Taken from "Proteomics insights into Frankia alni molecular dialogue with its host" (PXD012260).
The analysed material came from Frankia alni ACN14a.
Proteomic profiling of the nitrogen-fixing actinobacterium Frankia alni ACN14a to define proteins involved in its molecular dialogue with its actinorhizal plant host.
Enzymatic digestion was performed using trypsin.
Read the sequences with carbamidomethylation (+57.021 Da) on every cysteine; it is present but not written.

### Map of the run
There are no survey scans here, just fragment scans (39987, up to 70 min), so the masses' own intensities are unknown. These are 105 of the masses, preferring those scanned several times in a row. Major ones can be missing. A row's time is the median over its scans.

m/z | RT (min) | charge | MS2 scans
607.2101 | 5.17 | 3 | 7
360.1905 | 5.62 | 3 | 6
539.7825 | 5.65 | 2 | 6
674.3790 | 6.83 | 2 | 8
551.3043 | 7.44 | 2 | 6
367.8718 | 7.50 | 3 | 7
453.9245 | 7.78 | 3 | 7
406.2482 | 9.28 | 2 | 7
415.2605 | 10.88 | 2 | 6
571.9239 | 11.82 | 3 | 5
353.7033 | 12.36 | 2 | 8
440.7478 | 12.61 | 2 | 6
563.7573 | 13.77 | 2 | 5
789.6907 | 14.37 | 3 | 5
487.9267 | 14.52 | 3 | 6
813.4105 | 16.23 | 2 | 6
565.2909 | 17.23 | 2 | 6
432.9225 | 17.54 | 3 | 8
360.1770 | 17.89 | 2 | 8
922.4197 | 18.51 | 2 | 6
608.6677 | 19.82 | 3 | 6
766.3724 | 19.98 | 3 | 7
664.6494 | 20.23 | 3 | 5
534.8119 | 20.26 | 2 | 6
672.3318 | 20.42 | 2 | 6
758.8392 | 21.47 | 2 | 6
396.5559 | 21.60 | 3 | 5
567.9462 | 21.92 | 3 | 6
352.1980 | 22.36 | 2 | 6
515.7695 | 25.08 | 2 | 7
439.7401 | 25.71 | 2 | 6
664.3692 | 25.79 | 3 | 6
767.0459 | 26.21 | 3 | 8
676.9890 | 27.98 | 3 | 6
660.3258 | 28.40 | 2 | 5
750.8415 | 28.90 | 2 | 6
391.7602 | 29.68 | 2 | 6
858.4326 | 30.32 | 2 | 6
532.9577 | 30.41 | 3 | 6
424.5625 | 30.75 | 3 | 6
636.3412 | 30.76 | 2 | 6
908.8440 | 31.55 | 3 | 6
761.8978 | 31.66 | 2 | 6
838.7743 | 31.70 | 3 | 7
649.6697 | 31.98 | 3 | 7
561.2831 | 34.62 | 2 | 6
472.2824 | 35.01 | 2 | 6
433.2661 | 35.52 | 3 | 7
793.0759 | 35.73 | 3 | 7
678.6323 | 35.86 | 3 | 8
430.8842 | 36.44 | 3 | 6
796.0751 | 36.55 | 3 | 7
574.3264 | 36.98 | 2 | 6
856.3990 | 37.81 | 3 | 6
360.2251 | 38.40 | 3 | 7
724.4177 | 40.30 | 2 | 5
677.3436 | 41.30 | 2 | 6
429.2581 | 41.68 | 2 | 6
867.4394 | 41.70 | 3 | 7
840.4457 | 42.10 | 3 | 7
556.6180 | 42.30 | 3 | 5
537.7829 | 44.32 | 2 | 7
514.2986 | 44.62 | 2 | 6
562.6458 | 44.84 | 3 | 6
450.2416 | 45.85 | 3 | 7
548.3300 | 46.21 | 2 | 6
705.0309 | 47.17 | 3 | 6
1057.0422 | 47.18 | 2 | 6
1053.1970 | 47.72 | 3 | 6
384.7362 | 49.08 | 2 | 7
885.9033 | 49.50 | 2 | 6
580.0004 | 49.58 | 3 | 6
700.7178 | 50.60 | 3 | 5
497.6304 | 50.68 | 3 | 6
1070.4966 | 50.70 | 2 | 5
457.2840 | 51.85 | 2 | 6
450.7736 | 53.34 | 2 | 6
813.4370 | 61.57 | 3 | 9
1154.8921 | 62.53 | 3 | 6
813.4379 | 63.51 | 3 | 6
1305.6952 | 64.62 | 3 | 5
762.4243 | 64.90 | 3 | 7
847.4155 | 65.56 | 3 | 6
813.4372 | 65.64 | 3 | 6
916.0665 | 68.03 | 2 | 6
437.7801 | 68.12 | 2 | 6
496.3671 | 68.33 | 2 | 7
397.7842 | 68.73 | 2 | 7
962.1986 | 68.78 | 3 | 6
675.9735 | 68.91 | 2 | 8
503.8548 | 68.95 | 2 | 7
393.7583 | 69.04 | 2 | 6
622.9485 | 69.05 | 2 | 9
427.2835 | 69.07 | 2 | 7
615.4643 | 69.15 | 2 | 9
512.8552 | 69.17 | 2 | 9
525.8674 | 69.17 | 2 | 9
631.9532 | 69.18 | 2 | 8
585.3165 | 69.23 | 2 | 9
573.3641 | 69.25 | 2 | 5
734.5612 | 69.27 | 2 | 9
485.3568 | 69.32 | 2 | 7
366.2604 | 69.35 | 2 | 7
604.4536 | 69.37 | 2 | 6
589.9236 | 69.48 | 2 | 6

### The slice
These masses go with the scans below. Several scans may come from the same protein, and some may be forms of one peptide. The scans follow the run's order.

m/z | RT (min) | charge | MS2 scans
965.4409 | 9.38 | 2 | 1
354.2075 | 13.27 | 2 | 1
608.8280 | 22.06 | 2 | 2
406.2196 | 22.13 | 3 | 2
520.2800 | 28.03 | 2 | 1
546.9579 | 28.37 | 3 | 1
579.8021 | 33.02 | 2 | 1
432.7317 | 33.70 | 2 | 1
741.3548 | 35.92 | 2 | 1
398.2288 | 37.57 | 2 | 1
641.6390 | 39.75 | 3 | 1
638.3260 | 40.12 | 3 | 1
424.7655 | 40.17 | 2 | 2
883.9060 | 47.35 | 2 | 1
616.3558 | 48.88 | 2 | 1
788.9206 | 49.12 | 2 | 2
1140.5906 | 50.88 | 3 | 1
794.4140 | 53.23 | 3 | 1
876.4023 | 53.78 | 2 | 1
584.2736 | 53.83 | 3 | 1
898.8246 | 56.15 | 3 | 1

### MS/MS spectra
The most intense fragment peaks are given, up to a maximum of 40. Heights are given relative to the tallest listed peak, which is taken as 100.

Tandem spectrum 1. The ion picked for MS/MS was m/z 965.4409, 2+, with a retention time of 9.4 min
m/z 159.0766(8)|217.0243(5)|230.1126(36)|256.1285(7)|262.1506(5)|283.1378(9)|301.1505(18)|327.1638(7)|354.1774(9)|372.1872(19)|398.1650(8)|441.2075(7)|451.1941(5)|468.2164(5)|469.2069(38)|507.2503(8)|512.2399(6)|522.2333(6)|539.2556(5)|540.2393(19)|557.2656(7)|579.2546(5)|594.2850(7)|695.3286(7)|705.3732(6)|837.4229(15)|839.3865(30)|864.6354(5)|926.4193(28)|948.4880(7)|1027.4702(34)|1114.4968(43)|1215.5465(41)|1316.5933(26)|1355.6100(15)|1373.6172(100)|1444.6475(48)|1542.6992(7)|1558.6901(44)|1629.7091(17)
Identified fragments: 262.15 y2 +SR, 507.25 y5 +GST, 594.29 y6 +S, 695.33 y7 +T, 839.39 y9 +GS, 926.42 y10 +S, 1027.47 y11 +T, 1114.50 y12 +S, 1215.55 y13 +T, 1316.59 y14 +T, 1373.62 y15 +G, 1444.65 y16 +A, 1558.69 y17 +N, 159.08 b2 +TG, 230.11 b3 +A, 301.15 b4 +A, 372.19 b5 +A, 557.27 b7 +NA, 1355.61 y15-H2O, 283.14 b4-H2O, 354.18 b5-H2O, 468.22 b6-H2O, 469.21 b6-NH3, 539.26 b7-H2O, 540.24 b7-NH3
Rank 1: TGAAANAGTTSTSGSTSGSTSR (99%)
Protein: Folylpolyglutamate synthase (FRAAL1914, Q0RPG9)

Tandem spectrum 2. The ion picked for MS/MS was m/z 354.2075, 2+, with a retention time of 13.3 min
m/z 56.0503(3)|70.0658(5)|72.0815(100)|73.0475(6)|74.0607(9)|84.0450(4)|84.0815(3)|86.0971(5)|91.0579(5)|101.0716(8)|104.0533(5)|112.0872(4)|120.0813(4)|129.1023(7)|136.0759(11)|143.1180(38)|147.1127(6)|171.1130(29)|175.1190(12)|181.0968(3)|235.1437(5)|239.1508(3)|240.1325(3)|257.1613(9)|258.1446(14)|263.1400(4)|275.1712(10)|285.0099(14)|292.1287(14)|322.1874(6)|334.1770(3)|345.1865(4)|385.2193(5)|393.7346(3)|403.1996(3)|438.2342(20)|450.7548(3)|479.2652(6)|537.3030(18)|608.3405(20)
Identified fragments: -
Rank 1: no confident match

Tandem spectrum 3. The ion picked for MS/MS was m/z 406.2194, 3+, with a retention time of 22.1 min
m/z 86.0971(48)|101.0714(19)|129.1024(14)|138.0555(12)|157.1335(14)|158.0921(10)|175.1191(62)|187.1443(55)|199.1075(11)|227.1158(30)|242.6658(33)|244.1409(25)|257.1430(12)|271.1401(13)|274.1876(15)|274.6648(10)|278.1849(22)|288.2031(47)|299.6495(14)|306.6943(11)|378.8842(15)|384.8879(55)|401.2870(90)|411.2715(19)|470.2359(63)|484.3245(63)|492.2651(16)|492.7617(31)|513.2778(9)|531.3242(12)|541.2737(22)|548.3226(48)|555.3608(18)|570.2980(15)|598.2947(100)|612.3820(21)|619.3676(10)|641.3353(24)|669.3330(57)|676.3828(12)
Identified fragments: 175.12 y1 +R, 288.20 y2 +L, 401.29 y3 +L, 548.32 y4 +M[Oxidation], 274.66 y4++, 676.38 y6 +GA, 244.14 b2 +SR, 470.24 b4 +PE, 541.27 b5 +A, 271.14 b5++, 598.29 b6 +G, 299.65 b6++, 669.33 b7 +A, 158.09 y1-NH3, 484.32 y4-CH4SO, 242.67 y4-CH4SO++, 555.36 y5-CH4SO, 612.38 y6-CH4SO, 227.12 b2-NH3, 513.28 a5, 570.30 a6, 641.34 a7, 384.89 prec-CH4SO+++, 86.10 L/I immonium
Rank 1: SRPEAGAM[Oxidation]LLR (99%)
Protein: CRP-like cAMP-activated global transcriptional regulator (FRAAL6556, Q0RBK5)

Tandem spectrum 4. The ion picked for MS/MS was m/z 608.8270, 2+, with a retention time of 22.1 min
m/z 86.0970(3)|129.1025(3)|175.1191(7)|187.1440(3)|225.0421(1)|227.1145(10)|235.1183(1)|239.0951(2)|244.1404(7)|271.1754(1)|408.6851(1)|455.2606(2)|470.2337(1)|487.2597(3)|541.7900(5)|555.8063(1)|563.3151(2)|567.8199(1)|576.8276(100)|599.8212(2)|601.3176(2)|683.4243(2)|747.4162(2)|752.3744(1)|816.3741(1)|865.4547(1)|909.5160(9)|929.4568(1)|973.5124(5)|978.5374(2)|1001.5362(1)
The same neutral mass as scan 3, in a different charge state and at about the same time. The peaks in common include that scan's b2, b4 and y1.
Identified fragments: 175.12 y1 +R, 747.42 y7, 973.51 y9 +PE, 487.26 y9++, 244.14 b2 +SR, 470.23 b4 +PE, 816.37 b8, 408.69 b8++, 929.46 b9 +L, 271.18 y2-NH3, 909.52 y9-CH4SO, 455.26 y9-CH4SO++, 227.11 b2-NH3, 865.45 b9-CH4SO, 978.54 b10-CH4SO, 576.83 prec-CH4SO++, 599.82 prec-H2O++, 86.10 L/I immonium
Rank 1: SRPEAGAM[Oxidation]LLR (99%)
Protein: CRP-like cAMP-activated global transcriptional regulator (FRAAL6556, Q0RBK5)

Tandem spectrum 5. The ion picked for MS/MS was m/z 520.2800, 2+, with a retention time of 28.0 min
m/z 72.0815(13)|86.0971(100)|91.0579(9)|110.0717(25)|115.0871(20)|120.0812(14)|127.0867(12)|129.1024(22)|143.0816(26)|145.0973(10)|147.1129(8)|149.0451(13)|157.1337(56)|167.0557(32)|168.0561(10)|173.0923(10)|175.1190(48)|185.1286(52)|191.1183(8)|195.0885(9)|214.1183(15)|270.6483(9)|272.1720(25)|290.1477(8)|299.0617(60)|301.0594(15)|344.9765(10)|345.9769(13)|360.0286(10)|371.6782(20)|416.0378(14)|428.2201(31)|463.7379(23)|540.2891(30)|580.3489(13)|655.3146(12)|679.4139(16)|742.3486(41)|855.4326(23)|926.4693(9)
Identified fragments: 175.12 y1 +R, 290.15 y2 +D, 540.29 y4 +HL, 270.65 y4++, 655.31 y5 +D, 742.35 y6 +S, 371.68 y6++, 855.43 y7 +L, 428.22 y7++, 926.47 y8 +A, 463.74 y8++, 185.13 b2 +LA, 157.13 a2, 86.10 L/I immonium, 110.07 H immonium
Rank 1: LALSDHLDR (99%)
Protein: CRP-like cAMP-activated global transcriptional regulator (FRAAL6556, Q0RBK5)

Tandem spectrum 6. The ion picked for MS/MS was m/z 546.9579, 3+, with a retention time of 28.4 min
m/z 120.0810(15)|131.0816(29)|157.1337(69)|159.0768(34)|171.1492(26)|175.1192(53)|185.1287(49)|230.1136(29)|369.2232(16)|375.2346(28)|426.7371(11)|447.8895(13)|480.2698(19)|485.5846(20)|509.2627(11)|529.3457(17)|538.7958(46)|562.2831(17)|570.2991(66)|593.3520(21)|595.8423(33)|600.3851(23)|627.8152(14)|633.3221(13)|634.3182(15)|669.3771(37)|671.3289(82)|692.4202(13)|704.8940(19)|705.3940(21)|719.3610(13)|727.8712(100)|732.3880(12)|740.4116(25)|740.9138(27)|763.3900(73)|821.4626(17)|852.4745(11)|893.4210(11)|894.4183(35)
Relative to scan 5, this peptide measures about 599.31 Da heavier. The peaks in common include that scan's b2 and y1. Shifted by that mass, divided by the ion's charge: that scan's y4++ to 570.30 (y9++ here), y6++ to 671.33 (y11++ here), y7++ to 727.87 (y12++ here), y8++ to 763.39 (y13++ here).
Identified fragments: 175.12 y1 +R, 375.23 y3 +VT, 570.30 y9++, 627.82 y10++ +D, 671.33 y11++ +S, 447.89 y11+++, 727.87 y12++ +L, 485.58 y12+++, 763.39 y13++ +A, 509.26 y13+++, 185.13 b2 +LA, 719.36 y12-NH3++, 157.13 a2
Rank 1: LALSDHLDRQDVTR (99%)
Protein: CRP-like cAMP-activated global transcriptional regulator (FRAAL6556, Q0RBK5)

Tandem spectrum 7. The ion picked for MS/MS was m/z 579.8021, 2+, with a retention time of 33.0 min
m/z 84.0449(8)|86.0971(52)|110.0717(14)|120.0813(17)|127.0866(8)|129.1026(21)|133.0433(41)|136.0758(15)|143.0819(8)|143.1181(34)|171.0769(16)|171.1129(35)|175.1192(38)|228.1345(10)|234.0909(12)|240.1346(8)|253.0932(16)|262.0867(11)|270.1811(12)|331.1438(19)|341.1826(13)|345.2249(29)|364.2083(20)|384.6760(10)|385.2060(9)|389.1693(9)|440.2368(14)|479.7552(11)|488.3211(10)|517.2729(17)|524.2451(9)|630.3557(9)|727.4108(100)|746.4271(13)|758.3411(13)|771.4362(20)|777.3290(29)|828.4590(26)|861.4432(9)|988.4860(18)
Identified fragments: 175.12 y1 +R, 345.22 y3 +GL, 517.27 y5 +GD, 630.36 y6 +I, 727.41 y7 +P, 364.21 y7++, 828.46 y8 +T, 988.49 y9 +C, 171.11 b2 +VA, 331.14 b3 +C, 143.12 a2, 234.09 internal-CT-CO, 262.09 internal-CT, 86.10 L/I immonium, 133.04 C(cam) immonium
Rank 1: VACTPIGDGLR (99%)
Protein: D-amino acid dehydrogenase small subunit (FRAAL5656, Q0RE25)

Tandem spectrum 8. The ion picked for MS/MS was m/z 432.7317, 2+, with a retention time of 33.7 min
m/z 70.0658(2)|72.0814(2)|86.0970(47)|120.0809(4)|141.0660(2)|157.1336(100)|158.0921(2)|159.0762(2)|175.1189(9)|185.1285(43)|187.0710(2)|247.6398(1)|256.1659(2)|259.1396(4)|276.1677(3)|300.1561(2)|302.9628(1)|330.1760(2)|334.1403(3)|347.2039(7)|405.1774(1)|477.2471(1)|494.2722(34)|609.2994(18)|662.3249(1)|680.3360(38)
Identified fragments: 175.12 y1 +R, 276.17 y2 +T, 347.20 y3 +A, 494.27 y4 +F, 247.64 y4++, 609.30 y5 +D, 680.34 y6 +A, 185.13 b2 +AL, 256.17 b3 +A, 158.09 y1-NH3, 259.14 y2-NH3, 330.18 y3-NH3, 477.25 y4-NH3, 662.32 y6-H2O, 157.13 a2, 159.08 internal-AD-CO, 187.07 internal-AD, 300.16 internal-LAD, 334.14 internal-ADF, 405.18 internal-ADFA, 86.10 L/I immonium, 120.08 F immonium
Rank 1: ALADFATR (99%)
Protein: CRP-like cAMP-activated global transcriptional regulator (FRAAL6556, Q0RBK5)

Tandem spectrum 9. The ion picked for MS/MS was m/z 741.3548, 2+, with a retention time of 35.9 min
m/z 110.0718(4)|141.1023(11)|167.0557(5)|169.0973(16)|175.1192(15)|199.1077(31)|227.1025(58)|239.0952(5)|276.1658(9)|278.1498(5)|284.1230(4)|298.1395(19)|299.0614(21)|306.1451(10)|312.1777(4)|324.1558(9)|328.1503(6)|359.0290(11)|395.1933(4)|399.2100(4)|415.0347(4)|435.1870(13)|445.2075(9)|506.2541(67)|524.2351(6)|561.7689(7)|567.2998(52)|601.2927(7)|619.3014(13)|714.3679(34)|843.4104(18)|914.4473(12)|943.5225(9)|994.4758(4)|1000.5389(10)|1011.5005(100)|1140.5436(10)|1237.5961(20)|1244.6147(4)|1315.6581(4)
Identified fragments: -
Rank 1: unidentified

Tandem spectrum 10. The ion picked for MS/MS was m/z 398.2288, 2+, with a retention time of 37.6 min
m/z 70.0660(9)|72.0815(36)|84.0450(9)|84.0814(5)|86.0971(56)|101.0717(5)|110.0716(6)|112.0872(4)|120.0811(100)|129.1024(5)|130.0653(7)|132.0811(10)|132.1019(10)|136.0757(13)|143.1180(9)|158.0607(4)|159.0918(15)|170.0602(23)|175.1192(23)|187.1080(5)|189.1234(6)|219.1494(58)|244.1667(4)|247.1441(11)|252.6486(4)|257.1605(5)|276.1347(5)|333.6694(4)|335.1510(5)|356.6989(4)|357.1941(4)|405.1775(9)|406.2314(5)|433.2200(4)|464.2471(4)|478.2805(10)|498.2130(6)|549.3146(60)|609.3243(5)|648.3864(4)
Identified fragments: 175.12 y1 +R, 478.28 y4 +GFV, 549.31 y5 +A, 648.39 y6 +V, 247.14 b2 +FV, 257.16 y2-NH3, 357.19 b4-H2O, 219.15 a2, 276.13 internal-AGF, 72.08 V immonium, 112.09 R-NH3 immonium, 120.08 F immonium
Rank 1: FVAGFVR (99%)
Protein: D-amino acid dehydrogenase small subunit (FRAAL5656, Q0RE25)

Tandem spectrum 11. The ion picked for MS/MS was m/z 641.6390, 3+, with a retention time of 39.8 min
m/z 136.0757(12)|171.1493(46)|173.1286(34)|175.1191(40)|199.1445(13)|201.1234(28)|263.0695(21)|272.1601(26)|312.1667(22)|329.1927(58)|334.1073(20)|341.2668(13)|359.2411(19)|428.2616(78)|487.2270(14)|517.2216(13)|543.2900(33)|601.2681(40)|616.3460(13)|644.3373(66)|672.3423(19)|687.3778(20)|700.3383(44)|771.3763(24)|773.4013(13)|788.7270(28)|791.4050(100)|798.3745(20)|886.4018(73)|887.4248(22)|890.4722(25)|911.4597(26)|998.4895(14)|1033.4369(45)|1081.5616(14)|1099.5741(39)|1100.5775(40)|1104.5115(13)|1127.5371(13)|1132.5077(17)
Identified fragments: 175.12 y1 +R, 329.19 y3 +PG, 428.26 y4 +V, 543.29 y5 +D, 644.34 y6 +T, 791.41 y7 +F, 890.47 y8 +V, 487.23 b4, 601.27 b5 +N, 700.34 b6 +V, 771.38 b7 +A, 886.40 b8 +D, 1033.44 b9 +M[Oxidation], 517.22 b9++, 1132.51 b10 +V, 312.17 y3-NH3, 773.40 y7-H2O, 672.34 a6, 1104.51 a10, 263.07 internal-DM[Oxidation], 334.11 internal-ADM[Oxidation]
Rank 1: RTNDNVADM[Oxidation]VFTDVPGR (99%)
Protein: CRP-like cAMP-activated global transcriptional regulator (FRAAL6556, Q0RBK5)

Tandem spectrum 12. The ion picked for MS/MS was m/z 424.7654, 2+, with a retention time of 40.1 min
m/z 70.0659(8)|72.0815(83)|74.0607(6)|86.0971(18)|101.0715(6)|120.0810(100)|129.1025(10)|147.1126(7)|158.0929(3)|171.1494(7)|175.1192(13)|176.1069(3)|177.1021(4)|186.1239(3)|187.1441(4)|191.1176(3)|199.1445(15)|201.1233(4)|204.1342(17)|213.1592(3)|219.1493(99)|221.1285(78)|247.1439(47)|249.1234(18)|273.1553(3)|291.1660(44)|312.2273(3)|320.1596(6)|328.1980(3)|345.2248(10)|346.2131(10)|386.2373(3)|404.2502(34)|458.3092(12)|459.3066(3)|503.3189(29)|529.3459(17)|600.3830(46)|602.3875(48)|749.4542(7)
Identified fragments: 147.11 y1 +K, 204.13 y2 +G, 291.17 y3 +S, 404.25 y4 +L, 503.32 y5 +V, 602.39 y6 +V, 749.45 y7 +F, 247.14 b2 +VF, 346.21 b3 +V, 129.10 y1-H2O, 186.12 y2-H2O, 273.16 y3-H2O, 386.24 y4-H2O, 328.20 b3-H2O, 219.15 a2, 171.15 internal-VV-CO, 199.14 internal-VV, 201.12 internal-LS, 213.16 internal-VL, 312.23 internal-VVL, 72.08 V immonium, 86.10 L/I immonium, 120.08 F immonium
Rank 1: VFVVLSGK (99%)
Protein: CRP-like cAMP-activated global transcriptional regulator (FRAAL6556, Q0RBK5)
Probably co-isolated: TFAAIGIR (2+), giving 175.12 y1, 249.12 b2, 320.16 b3, 345.22 y3, 458.31 y4, 529.35 y5, 600.38 y6

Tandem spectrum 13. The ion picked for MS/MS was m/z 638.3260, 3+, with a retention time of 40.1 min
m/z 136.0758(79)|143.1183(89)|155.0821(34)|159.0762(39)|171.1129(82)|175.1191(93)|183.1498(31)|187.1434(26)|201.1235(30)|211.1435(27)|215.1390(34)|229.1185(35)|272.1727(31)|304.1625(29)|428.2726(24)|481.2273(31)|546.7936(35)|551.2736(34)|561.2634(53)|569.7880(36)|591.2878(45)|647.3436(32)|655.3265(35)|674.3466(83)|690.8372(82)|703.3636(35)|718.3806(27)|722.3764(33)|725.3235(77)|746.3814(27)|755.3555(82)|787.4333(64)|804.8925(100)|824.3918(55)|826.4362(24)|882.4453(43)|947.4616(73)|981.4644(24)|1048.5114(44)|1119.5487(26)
Identified fragments: -
Rank 1: not identified

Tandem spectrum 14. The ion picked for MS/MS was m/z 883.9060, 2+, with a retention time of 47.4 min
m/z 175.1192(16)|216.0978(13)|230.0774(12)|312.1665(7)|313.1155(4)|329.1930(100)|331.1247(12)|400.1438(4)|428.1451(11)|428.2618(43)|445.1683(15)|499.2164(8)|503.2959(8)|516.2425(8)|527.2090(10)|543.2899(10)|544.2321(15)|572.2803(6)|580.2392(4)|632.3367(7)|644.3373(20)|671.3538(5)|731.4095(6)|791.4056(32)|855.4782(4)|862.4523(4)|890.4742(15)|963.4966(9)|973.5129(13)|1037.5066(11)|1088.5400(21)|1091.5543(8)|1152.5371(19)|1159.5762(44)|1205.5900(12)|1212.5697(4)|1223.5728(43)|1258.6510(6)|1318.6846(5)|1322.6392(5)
Compared with scan 11, the neutral mass is about 156.10 Da lighter. Recurring here: scan 11's y1, y3, y4, y5, y6, y7 and y8. Shifted by that mass: scan 11's b4 to 331.12 (b3 here), b5 to 445.17 (b4 here), b6 to 544.23 (b5 here).
Identified fragments: 175.12 y1 +R, 329.19 y3 +PG, 428.26 y4 +V, 543.29 y5 +D, 644.34 y6 +T, 791.41 y7 +F, 890.47 y8 +V, 1037.51 y9 +M[Oxidation], 1152.54 y10 +D, 1223.57 y11 +A, 1322.64 y12 +V, 216.10 b2 +TN, 331.12 b3 +D, 445.17 b4 +N, 544.23 b5 +V, 312.17 y3-NH3, 973.51 y9-CH4SO, 1088.54 y10-CH4SO, 1159.58 y11-CH4SO, 1258.65 y12-CH4SO, 313.12 b3-H2O, 428.15 b4-NH3, 527.21 b5-NH3, 516.24 a5, 230.08 internal-ND
Rank 1: TNDNVADM[Oxidation]VFTDVPGR (99%)
Protein: CRP-like cAMP-activated global transcriptional regulator (FRAAL6556, Q0RBK5)
Probably co-isolated: YTHVAVTGADGASVINGATMVEGATVR (3+), giving 503.30 y5, 572.28 b5, 632.34 y6, 671.35 b6, 731.41 y7, 963.50 y9, 1091.55 y11, 1205.59 y12, 1318.68 y13

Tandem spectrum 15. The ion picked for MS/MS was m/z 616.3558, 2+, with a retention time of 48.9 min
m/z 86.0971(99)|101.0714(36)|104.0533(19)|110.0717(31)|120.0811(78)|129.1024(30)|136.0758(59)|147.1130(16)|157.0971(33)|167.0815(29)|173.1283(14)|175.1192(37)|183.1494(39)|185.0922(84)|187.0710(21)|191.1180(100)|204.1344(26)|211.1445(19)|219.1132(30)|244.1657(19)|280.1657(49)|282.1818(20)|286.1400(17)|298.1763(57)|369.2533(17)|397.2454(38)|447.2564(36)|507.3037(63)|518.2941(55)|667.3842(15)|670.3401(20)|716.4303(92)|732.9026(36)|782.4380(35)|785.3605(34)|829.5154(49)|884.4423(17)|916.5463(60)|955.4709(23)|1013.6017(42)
Identified fragments: 147.11 y1 +K, 204.13 y2 +G, 447.26 y5 +GSV, 518.29 y6 +A, 716.43 y8 +VV, 829.52 y9 +I, 916.55 y10 +S, 1013.60 y11 +P, 507.30 y11++, 219.11 b2 +AF, 129.10 y1-H2O, 191.12 a2, 157.10 internal-VG, 167.08 internal-PS-H2O, 185.09 internal-PS, 280.17 internal-PSI-H2O, 298.18 internal-PSI, 397.25 internal-PSIV, 86.10 L/I immonium, 120.08 F immonium
Rank 1: AFPSIVVAGSVGK (99%)
Protein: Folylpolyglutamate synthase (FRAAL1914, Q0RPG9)

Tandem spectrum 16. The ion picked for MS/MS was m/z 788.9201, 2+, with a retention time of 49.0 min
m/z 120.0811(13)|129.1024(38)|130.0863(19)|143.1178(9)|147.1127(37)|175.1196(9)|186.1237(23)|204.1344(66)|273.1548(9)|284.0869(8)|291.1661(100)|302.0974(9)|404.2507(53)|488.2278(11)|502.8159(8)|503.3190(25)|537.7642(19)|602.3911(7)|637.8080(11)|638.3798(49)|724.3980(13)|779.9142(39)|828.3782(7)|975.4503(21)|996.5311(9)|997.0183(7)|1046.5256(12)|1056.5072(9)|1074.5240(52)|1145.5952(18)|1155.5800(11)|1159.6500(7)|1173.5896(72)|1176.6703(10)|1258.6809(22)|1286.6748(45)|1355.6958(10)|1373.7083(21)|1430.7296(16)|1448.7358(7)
Relative to scan 12, this peptide measures about 728.31 Da heavier. The peaks in common include that scan's y1, y2, y3, y4, y5 and y6. Moved by the same mass: that scan's b2 to 975.45 (b9 here), b3 to 1074.52 (b10 here).
Identified fragments: 147.11 y1 +K, 204.13 y2 +G, 291.17 y3 +S, 404.25 y4 +L, 503.32 y5 +V, 602.39 y6 +V, 502.82 y9++ +RVF, 1176.67 y11 +GD, 638.38 y12++ +V, 724.40 y14++ +GD, 302.10 b3 +EGD, 828.38 b8, 975.45 b9 +F, 488.23 b9++, 1074.52 b10 +V, 537.76 b10++, 1173.59 b11 +V, 1286.67 b12 +L, 1373.71 b13 +S, 1430.73 b14 +G, 129.10 y1-H2O, 130.09 y1-NH3, 186.12 y2-H2O, 273.15 y3-H2O, 1159.65 y11-NH3, 284.09 b3-H2O, 1056.51 b10-H2O, 1155.58 b11-H2O, 1355.70 b13-H2O, 1046.53 a10, 1145.60 a11, 1258.68 a12, 779.91 prec-H2O++, 120.08 F immonium
Rank 1: EGDVGDRVFVVLSGK (99%)
Protein: CRP-like cAMP-activated global transcriptional regulator (FRAAL6556, Q0RBK5)

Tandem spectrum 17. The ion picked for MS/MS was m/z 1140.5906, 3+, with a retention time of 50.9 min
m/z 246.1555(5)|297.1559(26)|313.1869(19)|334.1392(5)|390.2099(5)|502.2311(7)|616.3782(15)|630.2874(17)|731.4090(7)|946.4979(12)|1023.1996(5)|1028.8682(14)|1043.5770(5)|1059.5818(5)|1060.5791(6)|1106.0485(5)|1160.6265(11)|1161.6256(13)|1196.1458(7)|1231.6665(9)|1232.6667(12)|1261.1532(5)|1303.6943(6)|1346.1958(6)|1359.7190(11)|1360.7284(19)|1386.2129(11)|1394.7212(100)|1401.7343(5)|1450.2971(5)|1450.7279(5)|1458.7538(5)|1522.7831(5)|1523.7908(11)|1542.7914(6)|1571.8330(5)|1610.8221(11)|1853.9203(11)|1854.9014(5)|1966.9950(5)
Identified fragments: 390.21 y4, 1043.58 y10, 1401.73 y13 +TQE, 1571.83 y15 +GL, 1160.63 y22++, 1196.15 y23++ +A, 1346.20 y26++ +GNE, 1394.72 y27++ +P, 1458.75 y28++ +Q, 1542.79 y30++ +PA, 1028.87 y30+++, 334.14 b3 +FGE, 502.23 b5 +PA, 630.29 b6 +Q, 1386.21 y27-NH3++, 297.16 internal-PAQ, 313.19 internal-LAQ
Rank 1: FGEPAQPGNEAAGVRVEHGLTQEELAQLVGASR picked at isotope +2 (90%)
Protein: CRP-like cAMP-activated global transcriptional regulator (FRAAL6556, Q0RBK5)

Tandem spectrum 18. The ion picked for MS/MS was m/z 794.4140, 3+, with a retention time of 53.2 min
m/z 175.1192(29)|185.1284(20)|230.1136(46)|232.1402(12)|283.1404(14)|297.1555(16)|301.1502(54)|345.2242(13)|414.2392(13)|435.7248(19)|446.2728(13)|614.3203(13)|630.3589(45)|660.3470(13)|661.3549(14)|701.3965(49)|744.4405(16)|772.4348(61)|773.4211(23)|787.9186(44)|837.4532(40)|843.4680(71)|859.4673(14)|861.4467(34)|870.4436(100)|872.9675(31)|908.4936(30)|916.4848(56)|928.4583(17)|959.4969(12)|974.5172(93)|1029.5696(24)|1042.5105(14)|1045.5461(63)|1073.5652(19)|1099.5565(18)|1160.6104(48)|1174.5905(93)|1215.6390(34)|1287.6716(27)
Identified fragments: 175.12 y1 +R, 870.44 y9, 435.72 y9++, 928.46 y18++, 1042.51 y20++ +DL, 185.13 b2 +AL, 1029.57 b9, 1215.64 b11 +GE
Rank 1: ALLDLAERFGEPAQPGNEAAGVR (90%)
Protein: CRP-like cAMP-activated global transcriptional regulator (FRAAL6556, Q0RBK5)

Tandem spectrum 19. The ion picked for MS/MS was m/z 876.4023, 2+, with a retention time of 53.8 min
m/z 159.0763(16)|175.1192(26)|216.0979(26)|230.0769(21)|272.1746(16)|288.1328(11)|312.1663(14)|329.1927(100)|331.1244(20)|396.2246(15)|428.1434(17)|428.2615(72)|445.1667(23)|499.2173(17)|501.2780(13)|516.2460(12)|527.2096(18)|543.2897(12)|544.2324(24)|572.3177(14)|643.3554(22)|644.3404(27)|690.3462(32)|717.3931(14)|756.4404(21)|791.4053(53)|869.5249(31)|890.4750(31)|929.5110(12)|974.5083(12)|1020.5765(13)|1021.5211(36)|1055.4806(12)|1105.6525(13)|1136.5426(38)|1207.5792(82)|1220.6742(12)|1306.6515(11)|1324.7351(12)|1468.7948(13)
Identified fragments: 175.12 y1 +R, 329.19 y3 +PG, 428.26 y4 +V, 543.29 y5 +D, 644.34 y6 +T, 791.41 y7 +F, 890.48 y8 +V, 1021.52 y9 +M, 1136.54 y10 +D, 1207.58 y11 +A, 1306.65 y12 +V, 216.10 b2 +TN, 331.12 b3 +D, 445.17 b4 +N, 544.23 b5 +V, 312.17 y3-NH3, 428.14 b4-NH3, 527.21 b5-NH3, 516.25 a5, 230.08 internal-ND
Rank 1: TNDNVADMVFTDVPGR picked at isotope +1 (90%)
Protein: CRP-like cAMP-activated global transcriptional regulator (FRAAL6556, Q0RBK5)

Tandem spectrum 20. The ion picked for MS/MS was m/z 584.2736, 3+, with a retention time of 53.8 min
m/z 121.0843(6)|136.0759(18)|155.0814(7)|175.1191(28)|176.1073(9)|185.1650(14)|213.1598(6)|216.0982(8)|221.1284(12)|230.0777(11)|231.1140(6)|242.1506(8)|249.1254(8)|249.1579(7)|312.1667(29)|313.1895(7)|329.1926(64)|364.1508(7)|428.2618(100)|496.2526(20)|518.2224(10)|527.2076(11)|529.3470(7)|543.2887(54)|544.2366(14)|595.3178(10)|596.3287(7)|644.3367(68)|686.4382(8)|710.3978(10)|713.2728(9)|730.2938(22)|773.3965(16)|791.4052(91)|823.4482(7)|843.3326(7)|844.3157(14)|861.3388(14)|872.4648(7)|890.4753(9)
Compared with scan 14, this peptide measures about 16.00 Da lighter. The peaks in common include scan 14's b5, y1, y3, y4, y5, y6, y7 and y8.
Identified fragments: 175.12 y1 +R, 329.19 y3 +PG, 428.26 y4 +V, 543.29 y5 +D, 644.34 y6 +T, 791.41 y7 +F, 890.48 y8 +V, 216.10 b2 +TN, 544.24 b5 +DNV, 730.29 b7 +AD, 861.34 b8 +M, 312.17 y3-NH3, 773.40 y7-H2O, 872.46 y8-H2O, 527.21 b5-NH3, 713.27 b7-NH3, 843.33 b8-H2O, 844.32 b8-NH3, 155.08 internal-PG, 221.13 internal-FT-CO, 230.08 internal-ND, 231.11 internal-MV, 249.13 internal-FT, 364.15 internal-FTD
Rank 1: TNDNVADMVFTDVPGR (99%)
Protein: CRP-like cAMP-activated global transcriptional regulator (FRAAL6556, Q0RBK5)

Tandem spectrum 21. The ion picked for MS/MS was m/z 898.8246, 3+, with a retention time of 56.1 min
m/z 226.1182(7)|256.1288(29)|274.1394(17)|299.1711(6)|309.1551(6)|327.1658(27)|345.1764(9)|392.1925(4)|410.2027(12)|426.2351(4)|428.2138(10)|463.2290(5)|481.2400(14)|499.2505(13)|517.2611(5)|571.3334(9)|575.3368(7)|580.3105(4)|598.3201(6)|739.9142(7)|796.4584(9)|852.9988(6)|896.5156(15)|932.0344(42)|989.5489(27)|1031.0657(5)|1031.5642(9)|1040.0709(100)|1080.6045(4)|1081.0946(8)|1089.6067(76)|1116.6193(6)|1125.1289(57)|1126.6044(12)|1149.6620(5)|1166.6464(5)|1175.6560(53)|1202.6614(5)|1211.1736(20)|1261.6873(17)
Identified fragments: 571.33 y4, 1149.66 y9, 575.34 y9++, 739.91 y12++ +SLE, 796.46 y13++ +L, 853.00 y14++ +L, 896.52 y15++ +S, 932.03 y16++ +A, 989.55 y17++ +D, 1040.07 y18++ +T, 1089.61 y19++ +V, 1125.13 y20++ +A, 1175.66 y21++ +T, 1211.17 y22++ +A, 1261.69 y23++ +T, 274.14 b3 +TAT, 345.18 b4 +A, 517.26 b6 +TA, 1031.07 y18-H2O++, 1031.56 y18-NH3++, 1080.60 y19-H2O++, 1081.09 y19-NH3++, 1116.62 y20-NH3++, 1166.65 y21-H2O++, 1202.66 y22-NH3++, 256.13 b3-H2O, 327.17 b4-H2O, 428.21 b5-H2O, 499.25 b6-H2O, 598.32 b7-H2O, 481.24 internal-LEHT
Rank 1: TATATAVTDASLLSLEHTALRPWLR (99%)
Protein: CRP-like cAMP-activated global transcriptional regulator (FRAAL6556, Q0RBK5)

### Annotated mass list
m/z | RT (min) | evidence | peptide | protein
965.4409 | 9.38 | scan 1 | TGAAANAGTTSTSGSTSGSTSR | Folylpolyglutamate synthase (Q0RPG9)
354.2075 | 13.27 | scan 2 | unassigned | -
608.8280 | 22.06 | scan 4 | SRPEAGAM[Oxidation]LLR | CRP-like cAMP-activated global transcriptional regulator (Q0RBK5)
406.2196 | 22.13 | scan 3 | SRPEAGAM[Oxidation]LLR | CRP-like cAMP-activated global transcriptional regulator (Q0RBK5)
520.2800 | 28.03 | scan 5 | LALSDHLDR | CRP-like cAMP-activated global transcriptional regulator (Q0RBK5)
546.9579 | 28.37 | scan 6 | LALSDHLDRQDVTR | CRP-like cAMP-activated global transcriptional regulator (Q0RBK5)
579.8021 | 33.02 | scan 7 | VACTPIGDGLR | D-amino acid dehydrogenase small subunit (Q0RE25)
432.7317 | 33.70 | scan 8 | ALADFATR | CRP-like cAMP-activated global transcriptional regulator (Q0RBK5)
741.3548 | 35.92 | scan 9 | unassigned | -
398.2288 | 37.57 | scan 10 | FVAGFVR | D-amino acid dehydrogenase small subunit (Q0RE25)
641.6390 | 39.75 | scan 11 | RTNDNVADM[Oxidation]VFTDVPGR | CRP-like cAMP-activated global transcriptional regulator (Q0RBK5)
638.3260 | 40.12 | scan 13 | unassigned | -
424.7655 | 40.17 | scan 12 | VFVVLSGK | CRP-like cAMP-activated global transcriptional regulator (Q0RBK5)
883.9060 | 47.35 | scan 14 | TNDNVADM[Oxidation]VFTDVPGR | CRP-like cAMP-activated global transcriptional regulator (Q0RBK5)
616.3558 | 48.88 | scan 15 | AFPSIVVAGSVGK | Folylpolyglutamate synthase (Q0RPG9)
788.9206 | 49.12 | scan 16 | EGDVGDRVFVVLSGK | CRP-like cAMP-activated global transcriptional regulator (Q0RBK5)
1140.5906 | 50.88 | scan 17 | FGEPAQPGNEAAGVRVEHGLTQEELAQLVGASR picked at isotope +2 | CRP-like cAMP-activated global transcriptional regulator (Q0RBK5)
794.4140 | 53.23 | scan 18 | ALLDLAERFGEPAQPGNEAAGVR | CRP-like cAMP-activated global transcriptional regulator (Q0RBK5)
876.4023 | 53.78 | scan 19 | TNDNVADMVFTDVPGR picked at isotope +1 | CRP-like cAMP-activated global transcriptional regulator (Q0RBK5)
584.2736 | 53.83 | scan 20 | TNDNVADMVFTDVPGR | CRP-like cAMP-activated global transcriptional regulator (Q0RBK5)
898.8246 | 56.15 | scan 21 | TATATAVTDASLLSLEHTALRPWLR | CRP-like cAMP-activated global transcriptional regulator (Q0RBK5)

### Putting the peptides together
- Scans 1 and 15: 2 peptides of Folylpolyglutamate synthase (FRAAL1914, Q0RPG9). These scans cover residues 2-23 and 73-85 of its 505 residues.
- Scans 3, 4, 5, 6, 8, 11, 12, 14, 16, 17, 18, 19, 20 and 21: 11 peptides of CRP-like cAMP-activated global transcriptional regulator (FRAAL6556, Q0RBK5). These scans cover residues 43-56, 63-77, 113-148, 156-172, 176-216 and 222-229 of its 252 residues.
- Scans 7 and 10: 2 peptides of D-amino acid dehydrogenase small subunit (FRAAL5656, Q0RE25). These scans cover residues 106-112 and 314-324 of its 429 residues.